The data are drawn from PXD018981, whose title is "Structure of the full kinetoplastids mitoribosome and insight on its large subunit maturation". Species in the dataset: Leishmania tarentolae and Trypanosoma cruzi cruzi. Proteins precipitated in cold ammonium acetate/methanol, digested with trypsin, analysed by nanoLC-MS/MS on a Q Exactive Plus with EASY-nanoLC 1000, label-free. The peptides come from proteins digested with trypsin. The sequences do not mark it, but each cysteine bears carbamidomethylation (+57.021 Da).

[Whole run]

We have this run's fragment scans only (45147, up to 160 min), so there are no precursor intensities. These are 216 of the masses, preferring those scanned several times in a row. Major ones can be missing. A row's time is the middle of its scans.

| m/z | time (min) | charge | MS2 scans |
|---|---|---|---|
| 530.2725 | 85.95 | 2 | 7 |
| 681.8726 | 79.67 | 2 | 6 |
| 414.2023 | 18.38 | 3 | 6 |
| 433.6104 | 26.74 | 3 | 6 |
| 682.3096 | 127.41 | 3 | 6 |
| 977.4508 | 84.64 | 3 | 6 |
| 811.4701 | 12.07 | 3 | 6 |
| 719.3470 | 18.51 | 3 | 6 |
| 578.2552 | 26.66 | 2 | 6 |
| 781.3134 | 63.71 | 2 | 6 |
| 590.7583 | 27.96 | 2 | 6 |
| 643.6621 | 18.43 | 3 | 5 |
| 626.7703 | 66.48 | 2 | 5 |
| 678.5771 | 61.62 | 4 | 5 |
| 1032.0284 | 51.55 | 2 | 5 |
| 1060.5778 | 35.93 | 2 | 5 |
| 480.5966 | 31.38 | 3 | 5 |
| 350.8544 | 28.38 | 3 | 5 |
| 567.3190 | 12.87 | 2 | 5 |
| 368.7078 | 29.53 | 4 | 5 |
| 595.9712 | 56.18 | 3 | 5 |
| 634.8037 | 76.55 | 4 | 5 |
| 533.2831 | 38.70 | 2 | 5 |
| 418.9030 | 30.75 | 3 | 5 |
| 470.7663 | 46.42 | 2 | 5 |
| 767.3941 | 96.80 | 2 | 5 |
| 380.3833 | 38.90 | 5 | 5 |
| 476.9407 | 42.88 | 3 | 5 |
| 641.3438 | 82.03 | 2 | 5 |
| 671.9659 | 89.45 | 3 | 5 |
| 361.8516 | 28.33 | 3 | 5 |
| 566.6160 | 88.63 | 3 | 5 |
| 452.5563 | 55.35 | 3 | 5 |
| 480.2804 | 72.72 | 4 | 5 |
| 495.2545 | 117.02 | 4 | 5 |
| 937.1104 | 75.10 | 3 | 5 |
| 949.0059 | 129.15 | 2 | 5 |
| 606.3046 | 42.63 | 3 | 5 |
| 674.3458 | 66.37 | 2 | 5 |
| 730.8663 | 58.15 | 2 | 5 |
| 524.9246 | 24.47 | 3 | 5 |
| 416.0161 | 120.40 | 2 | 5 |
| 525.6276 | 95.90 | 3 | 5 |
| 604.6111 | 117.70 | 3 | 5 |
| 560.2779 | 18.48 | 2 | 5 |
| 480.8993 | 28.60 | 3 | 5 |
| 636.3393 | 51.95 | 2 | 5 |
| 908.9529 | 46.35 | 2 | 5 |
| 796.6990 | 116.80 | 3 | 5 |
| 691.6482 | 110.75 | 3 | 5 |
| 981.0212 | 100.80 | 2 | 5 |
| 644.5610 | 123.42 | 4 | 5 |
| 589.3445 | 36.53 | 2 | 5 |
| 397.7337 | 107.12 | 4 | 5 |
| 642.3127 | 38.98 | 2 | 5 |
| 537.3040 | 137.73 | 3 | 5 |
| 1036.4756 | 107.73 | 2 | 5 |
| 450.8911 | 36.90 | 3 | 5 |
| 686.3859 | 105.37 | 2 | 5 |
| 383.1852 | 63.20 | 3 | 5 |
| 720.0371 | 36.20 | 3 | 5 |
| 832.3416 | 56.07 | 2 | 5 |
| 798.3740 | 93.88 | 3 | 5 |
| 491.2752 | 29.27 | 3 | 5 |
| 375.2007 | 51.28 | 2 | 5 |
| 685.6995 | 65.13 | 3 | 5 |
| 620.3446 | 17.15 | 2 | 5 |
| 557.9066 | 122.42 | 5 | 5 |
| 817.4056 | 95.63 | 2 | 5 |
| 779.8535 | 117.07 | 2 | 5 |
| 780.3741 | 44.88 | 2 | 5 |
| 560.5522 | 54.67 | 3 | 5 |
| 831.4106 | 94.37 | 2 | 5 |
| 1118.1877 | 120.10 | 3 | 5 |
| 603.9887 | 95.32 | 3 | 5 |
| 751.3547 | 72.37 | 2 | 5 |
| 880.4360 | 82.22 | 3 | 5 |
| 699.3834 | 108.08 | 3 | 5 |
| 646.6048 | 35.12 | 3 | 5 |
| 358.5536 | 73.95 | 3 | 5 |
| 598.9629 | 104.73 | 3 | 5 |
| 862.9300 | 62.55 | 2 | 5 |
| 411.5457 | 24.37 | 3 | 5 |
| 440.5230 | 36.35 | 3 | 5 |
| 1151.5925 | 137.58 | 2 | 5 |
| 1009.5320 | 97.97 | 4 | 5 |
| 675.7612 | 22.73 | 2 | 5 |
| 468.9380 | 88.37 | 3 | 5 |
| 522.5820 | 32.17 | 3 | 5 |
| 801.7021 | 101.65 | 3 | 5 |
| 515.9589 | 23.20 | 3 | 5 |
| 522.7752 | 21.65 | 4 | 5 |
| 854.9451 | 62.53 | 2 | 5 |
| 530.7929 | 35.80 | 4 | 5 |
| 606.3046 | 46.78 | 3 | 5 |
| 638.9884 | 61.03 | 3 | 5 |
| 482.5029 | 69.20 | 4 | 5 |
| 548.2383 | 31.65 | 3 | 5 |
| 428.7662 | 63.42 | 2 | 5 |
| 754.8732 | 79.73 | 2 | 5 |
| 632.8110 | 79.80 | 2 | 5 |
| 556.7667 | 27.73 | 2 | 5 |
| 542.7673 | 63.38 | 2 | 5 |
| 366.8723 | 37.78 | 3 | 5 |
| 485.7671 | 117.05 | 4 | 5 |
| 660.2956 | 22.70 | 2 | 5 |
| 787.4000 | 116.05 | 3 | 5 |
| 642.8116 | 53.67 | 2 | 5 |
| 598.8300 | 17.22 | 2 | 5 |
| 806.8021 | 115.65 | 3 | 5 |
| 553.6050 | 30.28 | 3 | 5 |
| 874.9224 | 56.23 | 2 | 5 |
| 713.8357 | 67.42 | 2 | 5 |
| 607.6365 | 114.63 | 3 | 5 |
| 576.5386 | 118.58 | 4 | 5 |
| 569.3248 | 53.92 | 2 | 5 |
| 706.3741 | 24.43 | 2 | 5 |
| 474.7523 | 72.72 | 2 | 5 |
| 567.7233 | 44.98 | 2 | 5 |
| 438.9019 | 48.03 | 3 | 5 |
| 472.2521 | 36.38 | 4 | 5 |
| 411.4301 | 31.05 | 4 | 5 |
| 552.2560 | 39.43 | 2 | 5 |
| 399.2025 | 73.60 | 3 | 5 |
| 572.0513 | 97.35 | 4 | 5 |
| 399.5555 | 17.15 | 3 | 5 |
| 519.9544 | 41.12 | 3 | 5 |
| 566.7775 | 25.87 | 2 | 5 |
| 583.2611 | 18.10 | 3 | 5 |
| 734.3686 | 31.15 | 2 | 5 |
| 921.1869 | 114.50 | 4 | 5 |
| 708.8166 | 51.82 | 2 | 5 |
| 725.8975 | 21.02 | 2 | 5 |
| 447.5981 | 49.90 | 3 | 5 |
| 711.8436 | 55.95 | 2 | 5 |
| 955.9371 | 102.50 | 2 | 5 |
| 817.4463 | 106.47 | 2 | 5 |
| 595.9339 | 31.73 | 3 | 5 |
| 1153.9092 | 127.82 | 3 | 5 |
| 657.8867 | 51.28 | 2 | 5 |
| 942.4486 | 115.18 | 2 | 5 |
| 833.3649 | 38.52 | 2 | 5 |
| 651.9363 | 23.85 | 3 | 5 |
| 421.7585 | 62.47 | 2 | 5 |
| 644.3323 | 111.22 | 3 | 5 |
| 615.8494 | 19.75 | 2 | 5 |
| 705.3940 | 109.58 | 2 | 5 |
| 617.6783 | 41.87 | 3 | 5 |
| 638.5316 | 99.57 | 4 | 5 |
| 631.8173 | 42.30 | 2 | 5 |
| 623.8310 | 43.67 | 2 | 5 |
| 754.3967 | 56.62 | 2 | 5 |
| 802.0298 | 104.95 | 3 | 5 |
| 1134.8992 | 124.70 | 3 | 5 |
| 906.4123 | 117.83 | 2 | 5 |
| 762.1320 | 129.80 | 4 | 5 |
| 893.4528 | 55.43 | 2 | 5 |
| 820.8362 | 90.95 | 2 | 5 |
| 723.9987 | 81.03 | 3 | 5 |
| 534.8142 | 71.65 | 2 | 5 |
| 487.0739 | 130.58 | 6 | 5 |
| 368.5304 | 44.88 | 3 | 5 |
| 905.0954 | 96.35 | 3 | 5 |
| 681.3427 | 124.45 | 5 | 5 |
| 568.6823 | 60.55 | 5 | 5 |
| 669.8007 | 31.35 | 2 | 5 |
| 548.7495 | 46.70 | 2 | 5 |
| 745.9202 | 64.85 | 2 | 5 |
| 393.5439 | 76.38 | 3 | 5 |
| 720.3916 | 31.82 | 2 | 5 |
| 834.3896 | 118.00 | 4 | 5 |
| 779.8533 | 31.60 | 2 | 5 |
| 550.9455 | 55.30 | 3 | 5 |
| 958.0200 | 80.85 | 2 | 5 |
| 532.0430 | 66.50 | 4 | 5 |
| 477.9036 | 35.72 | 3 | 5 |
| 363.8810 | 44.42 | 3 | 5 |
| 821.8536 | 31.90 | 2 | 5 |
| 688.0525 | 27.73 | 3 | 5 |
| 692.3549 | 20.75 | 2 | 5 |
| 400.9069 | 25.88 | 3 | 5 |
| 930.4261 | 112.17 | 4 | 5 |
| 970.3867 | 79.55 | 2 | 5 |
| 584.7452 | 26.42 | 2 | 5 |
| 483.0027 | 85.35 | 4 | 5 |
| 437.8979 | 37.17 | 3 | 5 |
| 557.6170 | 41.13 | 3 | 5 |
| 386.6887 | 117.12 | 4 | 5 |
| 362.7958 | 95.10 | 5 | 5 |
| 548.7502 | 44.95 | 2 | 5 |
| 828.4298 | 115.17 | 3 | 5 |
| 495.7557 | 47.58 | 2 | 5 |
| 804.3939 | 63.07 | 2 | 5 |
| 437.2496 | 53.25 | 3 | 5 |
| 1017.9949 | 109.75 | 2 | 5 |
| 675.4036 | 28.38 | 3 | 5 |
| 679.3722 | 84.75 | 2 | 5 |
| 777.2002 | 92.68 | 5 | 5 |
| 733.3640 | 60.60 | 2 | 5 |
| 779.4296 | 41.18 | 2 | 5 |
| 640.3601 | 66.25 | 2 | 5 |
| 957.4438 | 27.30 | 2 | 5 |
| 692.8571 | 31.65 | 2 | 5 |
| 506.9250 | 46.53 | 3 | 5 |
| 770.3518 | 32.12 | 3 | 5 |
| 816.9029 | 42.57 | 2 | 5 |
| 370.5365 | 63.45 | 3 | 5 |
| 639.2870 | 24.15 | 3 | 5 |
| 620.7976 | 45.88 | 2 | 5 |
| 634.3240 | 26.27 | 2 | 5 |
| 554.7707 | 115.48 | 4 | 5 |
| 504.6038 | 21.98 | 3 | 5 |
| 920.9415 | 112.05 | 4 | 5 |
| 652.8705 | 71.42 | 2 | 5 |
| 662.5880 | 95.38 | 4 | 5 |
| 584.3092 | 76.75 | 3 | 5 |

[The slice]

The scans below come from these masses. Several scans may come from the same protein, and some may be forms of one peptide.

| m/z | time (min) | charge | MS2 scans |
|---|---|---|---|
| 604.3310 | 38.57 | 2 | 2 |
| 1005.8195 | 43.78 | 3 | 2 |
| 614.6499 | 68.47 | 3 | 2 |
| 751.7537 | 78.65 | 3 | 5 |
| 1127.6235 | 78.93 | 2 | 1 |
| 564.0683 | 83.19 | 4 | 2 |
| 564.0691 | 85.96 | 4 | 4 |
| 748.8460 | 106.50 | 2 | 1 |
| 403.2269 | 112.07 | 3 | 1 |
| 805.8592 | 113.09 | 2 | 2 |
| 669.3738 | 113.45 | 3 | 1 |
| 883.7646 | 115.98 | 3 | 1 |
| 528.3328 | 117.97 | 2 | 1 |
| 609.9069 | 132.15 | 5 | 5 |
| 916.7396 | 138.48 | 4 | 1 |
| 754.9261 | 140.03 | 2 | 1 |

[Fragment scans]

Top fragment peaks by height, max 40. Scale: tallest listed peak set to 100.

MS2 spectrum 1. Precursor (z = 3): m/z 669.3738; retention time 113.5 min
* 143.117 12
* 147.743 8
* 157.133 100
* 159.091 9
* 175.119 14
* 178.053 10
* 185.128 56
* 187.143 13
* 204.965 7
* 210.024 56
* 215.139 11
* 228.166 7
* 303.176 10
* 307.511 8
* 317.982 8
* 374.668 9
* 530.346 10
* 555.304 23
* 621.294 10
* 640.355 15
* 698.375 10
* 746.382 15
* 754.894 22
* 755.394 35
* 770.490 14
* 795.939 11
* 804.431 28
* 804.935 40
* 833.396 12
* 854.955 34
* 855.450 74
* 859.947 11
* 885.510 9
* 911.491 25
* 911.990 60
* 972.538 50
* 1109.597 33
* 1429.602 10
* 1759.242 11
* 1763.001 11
Ion assignments: a2 157.13, y1 175.12, b2 185.13, int LT-CO 187.14, int LT 215.14, y2 303.18, y9(2+) 555.30, y11(2+) 640.36, y13-NH3(2+) 746.38, y13(2+) 754.89, y13(2+) iso1 755.39, y6 770.49, b15(2+) 795.94, y14(2+) 804.43, y14(2+) iso1 804.94, y15(2+) 854.96, y7 885.51, y16(2+) 911.49, y8 972.54, y9 1109.60
Matches: {"AILTVNDGLHSDQLLIQR": 0.99}
Protein: Uncharacterized protein (ECC02_007350, A0A7J6XZ46, Trypanosoma cruzi)

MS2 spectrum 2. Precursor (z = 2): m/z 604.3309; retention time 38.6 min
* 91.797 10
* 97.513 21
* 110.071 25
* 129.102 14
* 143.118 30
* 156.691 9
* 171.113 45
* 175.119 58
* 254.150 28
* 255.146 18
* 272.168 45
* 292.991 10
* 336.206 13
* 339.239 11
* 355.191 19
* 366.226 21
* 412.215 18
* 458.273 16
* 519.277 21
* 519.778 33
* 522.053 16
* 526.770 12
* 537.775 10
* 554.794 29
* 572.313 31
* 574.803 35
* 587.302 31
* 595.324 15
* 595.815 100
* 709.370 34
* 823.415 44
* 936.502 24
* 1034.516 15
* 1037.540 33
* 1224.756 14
Ion assignments: imm. H 110.07, a2 143.12, b2 171.11, y1 175.12, b3-H2O 254.15, y2-NH3 255.15, y2 272.17, y6(2+) 355.19, y7(2+) 412.22, y4 458.27, y9(2+) 519.28, y10(2+) 554.79, y5 572.31, parent-H2O(2+) 595.32, parent-NH3(2+) 595.82, y6 709.37, y7 823.42, b9 936.50, y9 1037.54
Matches: {"VATLNHNSVPR": 0.99}
Protein: ADP-ribosylglycohydrolase (ECC02_004841, A0A7J6Y5V9, Trypanosoma cruzi)

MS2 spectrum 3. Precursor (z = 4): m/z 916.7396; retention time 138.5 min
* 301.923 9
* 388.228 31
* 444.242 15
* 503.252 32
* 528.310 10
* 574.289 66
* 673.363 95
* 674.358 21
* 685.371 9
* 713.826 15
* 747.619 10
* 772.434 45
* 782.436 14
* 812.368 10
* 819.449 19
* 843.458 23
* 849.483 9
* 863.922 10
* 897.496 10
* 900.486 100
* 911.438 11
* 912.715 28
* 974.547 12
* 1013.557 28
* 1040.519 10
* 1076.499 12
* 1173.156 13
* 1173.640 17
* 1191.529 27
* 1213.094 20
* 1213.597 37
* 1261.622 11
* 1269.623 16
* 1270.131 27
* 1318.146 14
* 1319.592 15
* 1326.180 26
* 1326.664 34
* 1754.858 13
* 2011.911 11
Ion assignments: y4 388.23, y5 503.25, y6 574.29, y7 673.36, y8 772.43, b14-H2O(2+) 812.37, y9 843.46, y10 900.49, y11 1013.56, b21(2+) 1213.09, b21(2+) iso1 1213.60, b22(2+) 1269.62, b22(2+) iso1 1270.13, b23(2+) 1326.18, b15 1754.86
Matches: {"TTNFYENSLKQLSDIQQKQTGLLIGAVVADAAAR": 0.90}
Protein: ADP-ribosylglycohydrolase (ECC02_004841, A0A7J6Y5V9, Trypanosoma cruzi)

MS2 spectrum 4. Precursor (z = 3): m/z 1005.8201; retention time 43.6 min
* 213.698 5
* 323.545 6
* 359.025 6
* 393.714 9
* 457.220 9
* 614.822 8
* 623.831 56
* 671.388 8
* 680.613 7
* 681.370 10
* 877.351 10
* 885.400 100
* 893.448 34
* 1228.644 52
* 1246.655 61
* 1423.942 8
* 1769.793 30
Ion assignments: no assignments
Matches: no peptide assigned

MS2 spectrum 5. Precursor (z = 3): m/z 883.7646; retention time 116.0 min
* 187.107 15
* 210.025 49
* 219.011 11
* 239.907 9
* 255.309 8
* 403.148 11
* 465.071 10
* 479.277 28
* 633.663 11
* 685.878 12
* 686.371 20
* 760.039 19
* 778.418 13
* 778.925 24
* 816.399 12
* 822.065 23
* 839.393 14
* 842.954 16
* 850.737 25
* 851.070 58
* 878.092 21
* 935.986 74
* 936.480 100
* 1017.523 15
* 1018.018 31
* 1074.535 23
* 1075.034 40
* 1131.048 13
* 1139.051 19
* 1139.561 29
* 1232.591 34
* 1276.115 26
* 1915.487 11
Ion assignments: b2 187.11, int SGEE 403.15, y8(2+) 479.28, y12(2+) 685.88, y14(2+) 778.42, y14(2+) iso1 778.93, y15(2+) 842.95, y23(3+) 850.74, y23(3+) iso1 851.07, parent-NH3(3+) 878.09, y17(2+) 935.99, y17(2+) iso1 936.48, y18(2+) 1017.52, y18(2+) iso1 1018.02, y19(2+) 1074.54, y19(2+) iso1 1075.03, y20(2+) 1139.05, y20(2+) iso1 1139.56
Matches: {"VSGEENYGEEGKGLQDAEALLRER": 0.90}
Protein: Uncharacterized protein (ECC02_007350, A0A7J6XZ46, Trypanosoma cruzi)

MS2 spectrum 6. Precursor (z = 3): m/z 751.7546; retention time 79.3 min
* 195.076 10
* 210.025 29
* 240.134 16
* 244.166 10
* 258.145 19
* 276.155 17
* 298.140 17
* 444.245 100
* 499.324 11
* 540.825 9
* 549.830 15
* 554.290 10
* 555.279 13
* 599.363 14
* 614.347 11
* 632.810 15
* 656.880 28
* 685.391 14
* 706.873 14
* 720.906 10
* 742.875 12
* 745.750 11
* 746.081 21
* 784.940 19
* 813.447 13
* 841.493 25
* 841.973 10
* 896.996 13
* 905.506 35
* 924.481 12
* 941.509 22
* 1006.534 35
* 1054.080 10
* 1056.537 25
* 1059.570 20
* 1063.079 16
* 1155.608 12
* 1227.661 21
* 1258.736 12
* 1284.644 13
Ion assignments: y2 244.17, b4 444.25, y6 614.35, parent-H2O(3+) 745.75, parent-NH3(3+) 746.08, y8 841.49, y16-NH3(2+) 897.00, y16(2+) 905.51, b16(2+) 941.51, b19(2+) 1054.08
Matches: {"QITTLRVTRDDLQVLEAGPK": 0.90}
Protein: Uncharacterized protein (C3747_189g58, A0A2V2W0Q4, Trypanosoma cruzi)

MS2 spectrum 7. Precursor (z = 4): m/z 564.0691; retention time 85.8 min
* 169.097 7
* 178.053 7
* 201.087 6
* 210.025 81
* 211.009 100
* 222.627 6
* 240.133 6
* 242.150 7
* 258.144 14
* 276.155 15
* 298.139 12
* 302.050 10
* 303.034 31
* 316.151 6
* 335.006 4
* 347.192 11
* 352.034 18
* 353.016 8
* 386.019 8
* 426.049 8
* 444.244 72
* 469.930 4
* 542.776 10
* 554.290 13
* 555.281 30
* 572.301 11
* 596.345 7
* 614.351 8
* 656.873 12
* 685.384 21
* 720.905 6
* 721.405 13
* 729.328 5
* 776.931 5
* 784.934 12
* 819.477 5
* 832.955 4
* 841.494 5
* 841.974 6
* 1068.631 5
The same neutral mass as scan 6, at another charge, but 6 min later. Recurring here: scan 6's b4, y6 and y8.
Ion assignments: b2 242.15, b4 444.24, y6-H2O 596.35, y6 614.35, y8 841.49
Matches: {"QITTLRVTRDDLQVLEAGPK": 0.60}
Protein: Uncharacterized protein (C3747_189g58, A0A2V2W0Q4, Trypanosoma cruzi), if the peptide is right

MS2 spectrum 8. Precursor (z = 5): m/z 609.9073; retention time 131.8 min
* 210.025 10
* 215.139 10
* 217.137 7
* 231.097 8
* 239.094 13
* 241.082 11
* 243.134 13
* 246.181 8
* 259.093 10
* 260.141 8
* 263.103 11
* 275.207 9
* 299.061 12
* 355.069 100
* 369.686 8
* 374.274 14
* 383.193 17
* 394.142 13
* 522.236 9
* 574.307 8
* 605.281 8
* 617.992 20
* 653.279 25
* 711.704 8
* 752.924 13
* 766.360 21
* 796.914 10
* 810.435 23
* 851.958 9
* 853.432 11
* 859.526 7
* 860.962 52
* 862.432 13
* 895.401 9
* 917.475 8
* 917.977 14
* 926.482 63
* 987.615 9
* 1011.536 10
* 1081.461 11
Ion assignments: no assignments
Matches: no confident match

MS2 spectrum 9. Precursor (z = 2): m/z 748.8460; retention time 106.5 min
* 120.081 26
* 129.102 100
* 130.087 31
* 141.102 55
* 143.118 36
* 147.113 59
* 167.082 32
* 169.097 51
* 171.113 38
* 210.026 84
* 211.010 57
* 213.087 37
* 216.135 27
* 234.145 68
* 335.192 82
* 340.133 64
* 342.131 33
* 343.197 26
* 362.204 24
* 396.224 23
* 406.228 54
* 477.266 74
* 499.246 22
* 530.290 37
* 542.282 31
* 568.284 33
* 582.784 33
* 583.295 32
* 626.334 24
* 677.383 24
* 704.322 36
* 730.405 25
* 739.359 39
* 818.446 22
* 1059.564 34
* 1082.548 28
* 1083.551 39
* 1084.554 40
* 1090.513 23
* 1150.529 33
Ion assignments: no assignments
Matches: not identified

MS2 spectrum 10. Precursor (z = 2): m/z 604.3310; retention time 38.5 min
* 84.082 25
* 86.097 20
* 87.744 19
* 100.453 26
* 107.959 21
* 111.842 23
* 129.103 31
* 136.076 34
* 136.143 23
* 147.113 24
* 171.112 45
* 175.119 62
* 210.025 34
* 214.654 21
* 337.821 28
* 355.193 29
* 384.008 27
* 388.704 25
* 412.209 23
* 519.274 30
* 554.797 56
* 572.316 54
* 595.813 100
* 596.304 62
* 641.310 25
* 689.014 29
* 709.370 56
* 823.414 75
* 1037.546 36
Same precursor as scan 2 and at about the same time. Recurring here: scan 2's y5, y6, y6(2+), y7, y7(2+), y9, y9(2+) and y10(2+).
Ion assignments: imm. L/I 86.10, b2 171.11, y1 175.12, y6(2+) 355.19, y7(2+) 412.21, y9(2+) 519.27, y10(2+) 554.80, y5 572.32, parent-NH3(2+) 595.81, y6 709.37, y7 823.41, y9 1037.55
Matches: {"VATLNHNSVPR": 0.99}
Protein: ADP-ribosylglycohydrolase (ECC02_004841, A0A7J6Y5V9, Trypanosoma cruzi)

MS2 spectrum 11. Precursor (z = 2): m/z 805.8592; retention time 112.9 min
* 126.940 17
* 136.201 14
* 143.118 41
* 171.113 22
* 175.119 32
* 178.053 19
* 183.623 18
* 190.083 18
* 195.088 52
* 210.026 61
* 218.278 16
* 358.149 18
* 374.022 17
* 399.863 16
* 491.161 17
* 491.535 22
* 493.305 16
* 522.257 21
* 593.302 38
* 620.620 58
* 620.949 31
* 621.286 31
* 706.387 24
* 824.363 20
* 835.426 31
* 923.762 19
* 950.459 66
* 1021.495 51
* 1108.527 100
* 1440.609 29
Ion assignments: a2 143.12, b2 171.11, y1 175.12, y5 593.30, y6 706.39, y7 835.43, y8 950.46, y9 1021.50, y10 1108.53, y13 1440.61
Matches: {"GLDGCSADEIAEFAR": 0.99}
Protein: ADP-ribosylglycohydrolase (ECC02_004841, A0A7J6Y5V9, Trypanosoma cruzi)

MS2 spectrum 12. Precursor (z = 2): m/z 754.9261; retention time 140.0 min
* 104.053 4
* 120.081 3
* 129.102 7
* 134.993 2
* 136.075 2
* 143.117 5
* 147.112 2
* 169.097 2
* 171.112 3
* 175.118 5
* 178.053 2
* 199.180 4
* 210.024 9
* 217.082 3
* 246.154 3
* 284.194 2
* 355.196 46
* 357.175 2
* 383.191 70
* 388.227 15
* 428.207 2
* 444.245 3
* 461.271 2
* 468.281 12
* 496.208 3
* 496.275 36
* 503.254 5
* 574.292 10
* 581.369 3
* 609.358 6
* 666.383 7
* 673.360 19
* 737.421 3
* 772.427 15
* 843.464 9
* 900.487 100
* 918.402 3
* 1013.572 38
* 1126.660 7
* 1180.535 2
Compared with scan 3, this peptide measures about 2155.09 Da lighter. Recurring here: scan 3's y4, y5, y6, y7, y8, y9, y10 and y11.
Ion assignments: int GL-CO 143.12, int GL 171.11, y1 175.12, y2 246.15, int GLL 284.19, a4 355.20, int VADA 357.18, b4 383.19, y4 388.23, a5 468.28, b5 496.28, y5 503.25, y6 574.29, b6 609.36, b7 666.38, y7 673.36, b8 737.42, y8 772.43, y9 843.46, y10 900.49, y11 1013.57, y12 1126.66
Matches: {"[Gln->pyro-Glu]-QTGLLIGAVVADAAAR": 0.99}
Protein: ADP-ribosylglycohydrolase (ECC02_004841, A0A7J6Y5V9, Trypanosoma cruzi)

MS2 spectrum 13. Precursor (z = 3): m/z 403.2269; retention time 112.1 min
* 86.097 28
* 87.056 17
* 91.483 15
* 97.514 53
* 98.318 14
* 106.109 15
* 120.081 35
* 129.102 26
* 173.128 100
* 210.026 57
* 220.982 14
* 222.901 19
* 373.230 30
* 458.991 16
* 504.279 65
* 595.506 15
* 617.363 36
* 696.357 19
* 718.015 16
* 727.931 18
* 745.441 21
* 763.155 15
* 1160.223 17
Ion assignments: imm. L/I 86.10, imm. F 120.08, a2 173.13, y6(2+) 373.23, y4 504.28, y5 617.36
Matches: {"SIFDKLDTLR": 0.90}
Protein: BAR domain-containing protein (C3747_21g141, A0A2V2X8S6, Trypanosoma cruzi)

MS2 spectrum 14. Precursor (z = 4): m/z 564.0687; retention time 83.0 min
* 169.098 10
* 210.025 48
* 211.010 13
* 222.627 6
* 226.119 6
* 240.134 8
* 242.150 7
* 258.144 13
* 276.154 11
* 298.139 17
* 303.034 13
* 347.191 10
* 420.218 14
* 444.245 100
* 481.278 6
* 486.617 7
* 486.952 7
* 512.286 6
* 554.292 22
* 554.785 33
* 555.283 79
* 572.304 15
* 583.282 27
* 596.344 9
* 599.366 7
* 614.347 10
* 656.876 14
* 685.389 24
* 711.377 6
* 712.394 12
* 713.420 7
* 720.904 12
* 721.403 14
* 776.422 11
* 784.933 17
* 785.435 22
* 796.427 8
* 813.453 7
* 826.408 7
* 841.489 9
The same neutral mass as scan 6, in a different charge state, but 4 min later. Recurring here: scan 6's b4, y6 and y8.
Ion assignments: int AGP 226.12, b2 242.15, b4 444.25, y6-H2O 596.34, y6 614.35, y13-H2O(2+) 712.39, b6 713.42, y8 841.49
Matches: {"QITTLRVTRDDLQVLEAGPK": 0.90}
Protein: Uncharacterized protein (C3747_189g58, A0A2V2W0Q4, Trypanosoma cruzi)

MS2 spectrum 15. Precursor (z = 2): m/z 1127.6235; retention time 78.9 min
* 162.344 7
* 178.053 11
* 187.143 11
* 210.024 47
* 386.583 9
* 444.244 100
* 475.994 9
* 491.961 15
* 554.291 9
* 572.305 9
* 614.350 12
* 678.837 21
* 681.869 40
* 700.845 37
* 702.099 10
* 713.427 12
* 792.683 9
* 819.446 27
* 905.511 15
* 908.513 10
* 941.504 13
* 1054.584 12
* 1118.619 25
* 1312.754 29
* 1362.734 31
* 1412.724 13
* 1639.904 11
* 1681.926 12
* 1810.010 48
Ion assignments: no assignments
Matches: no reliable match

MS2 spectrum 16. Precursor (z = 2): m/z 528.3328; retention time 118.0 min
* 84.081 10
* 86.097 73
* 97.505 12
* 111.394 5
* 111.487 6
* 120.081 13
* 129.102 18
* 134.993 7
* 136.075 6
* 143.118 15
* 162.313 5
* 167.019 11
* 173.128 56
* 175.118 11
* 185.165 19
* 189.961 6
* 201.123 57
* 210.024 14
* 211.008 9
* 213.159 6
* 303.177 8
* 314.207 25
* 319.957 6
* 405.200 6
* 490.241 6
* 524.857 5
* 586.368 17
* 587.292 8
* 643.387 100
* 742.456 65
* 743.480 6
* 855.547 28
Ion assignments: imm. L/I 86.10, a2 173.13, y1 175.12, int LV-CO 185.17, b2 201.12, int LV 213.16, y3 303.18, b3 314.21, y6 586.37, y7 643.39, y8 742.46, y9 855.55
Matches: {"SLLVGGLLGAR": 0.50, "SLIVGGLLGAR": 0.50}
Protein: ADP-ribosylglycohydrolase (ECC02_004841, A0A7J6Y5V9, Trypanosoma cruzi)

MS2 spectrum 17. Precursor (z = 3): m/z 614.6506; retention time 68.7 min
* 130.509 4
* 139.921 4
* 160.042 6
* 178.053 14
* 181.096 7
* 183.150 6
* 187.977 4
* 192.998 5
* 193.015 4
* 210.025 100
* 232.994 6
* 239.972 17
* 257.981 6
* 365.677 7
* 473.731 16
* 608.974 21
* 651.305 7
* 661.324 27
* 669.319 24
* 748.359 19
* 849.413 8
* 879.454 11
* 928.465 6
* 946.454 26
Ion assignments: no assignments
Matches: unknown

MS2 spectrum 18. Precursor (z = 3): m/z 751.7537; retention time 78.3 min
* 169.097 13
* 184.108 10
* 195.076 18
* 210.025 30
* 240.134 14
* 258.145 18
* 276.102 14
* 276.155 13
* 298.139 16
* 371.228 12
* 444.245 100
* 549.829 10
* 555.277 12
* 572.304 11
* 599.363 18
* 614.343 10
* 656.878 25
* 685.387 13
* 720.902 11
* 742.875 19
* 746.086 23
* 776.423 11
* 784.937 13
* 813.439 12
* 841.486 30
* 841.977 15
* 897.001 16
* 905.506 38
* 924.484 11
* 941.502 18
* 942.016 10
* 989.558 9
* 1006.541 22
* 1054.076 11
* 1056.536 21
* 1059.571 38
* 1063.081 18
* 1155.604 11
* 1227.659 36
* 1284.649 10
The same precursor as scan 6. Recurring here: that scan's b4, b16(2+), b19(2+), y6, y8 and y16(2+).
Ion assignments: b4 444.25, y6 614.34, parent-NH3(3+) 746.09, y8 841.49, y16-NH3(2+) 897.00, y16(2+) 905.51, b16(2+) 941.50, y18(2+) 1006.54, b19(2+) 1054.08, y19(2+) 1063.08
Matches: {"QITTLRVTRDDLQVLEAGPK": 0.80}
Protein: Uncharacterized protein (C3747_189g58, A0A2V2W0Q4, Trypanosoma cruzi), if the peptide is right

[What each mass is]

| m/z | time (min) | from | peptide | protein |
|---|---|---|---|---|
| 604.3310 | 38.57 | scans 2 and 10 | VATLNHNSVPR | ADP-ribosylglycohydrolase (A0A7J6Y5V9) |
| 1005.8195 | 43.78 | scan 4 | unknown | - |
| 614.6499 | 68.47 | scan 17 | unknown | - |
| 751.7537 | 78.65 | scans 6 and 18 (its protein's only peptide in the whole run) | QITTLRVTRDDLQVLEAGPK | Uncharacterized protein (A0A2V2W0Q4) (rests on one peptide) |
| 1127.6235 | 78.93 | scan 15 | unknown | - |
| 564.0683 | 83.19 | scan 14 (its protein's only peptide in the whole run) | QITTLRVTRDDLQVLEAGPK | Uncharacterized protein (A0A2V2W0Q4) (rests on one peptide) |
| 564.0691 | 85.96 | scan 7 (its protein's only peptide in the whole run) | QITTLRVTRDDLQVLEAGPK (uncertain) | Uncharacterized protein (A0A2V2W0Q4), if the peptide is right (rests on one peptide) |
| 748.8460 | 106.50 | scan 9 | unknown | - |
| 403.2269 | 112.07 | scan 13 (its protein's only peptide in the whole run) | SIFDKLDTLR | BAR domain-containing protein (A0A2V2X8S6) (rests on one peptide) |
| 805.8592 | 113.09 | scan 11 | GLDGCSADEIAEFAR | ADP-ribosylglycohydrolase (A0A7J6Y5V9) |
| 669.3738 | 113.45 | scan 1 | AILTVNDGLHSDQLLIQR | Uncharacterized protein (A0A7J6XZ46) |
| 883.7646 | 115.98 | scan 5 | VSGEENYGEEGKGLQDAEALLRER | Uncharacterized protein (A0A7J6XZ46) |
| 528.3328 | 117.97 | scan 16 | SLLVGGLLGAR (I or L uncertain) | ADP-ribosylglycohydrolase (A0A7J6Y5V9) |
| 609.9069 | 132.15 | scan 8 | unknown | - |
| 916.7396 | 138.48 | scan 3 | TTNFYENSLKQLSDIQQKQTGLLIGAVVADAAAR | ADP-ribosylglycohydrolase (A0A7J6Y5V9) |
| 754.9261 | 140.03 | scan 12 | [Gln->pyro-Glu]-QTGLLIGAVVADAAAR | ADP-ribosylglycohydrolase (A0A7J6Y5V9) |

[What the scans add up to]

- Scans 1 and 5: 2 peptides of Uncharacterized protein (ECC02_007350, A0A7J6XZ46, Trypanosoma cruzi). These scans cover residues 97-120 and 708-725 of its 1245 residues.
- Scans 2, 3, 10, 11, 12 and 16: 5 peptides of ADP-ribosylglycohydrolase (ECC02_004841, A0A7J6Y5V9, Trypanosoma cruzi). These scans cover residues 2-61 and 337-347 of its 384 residues.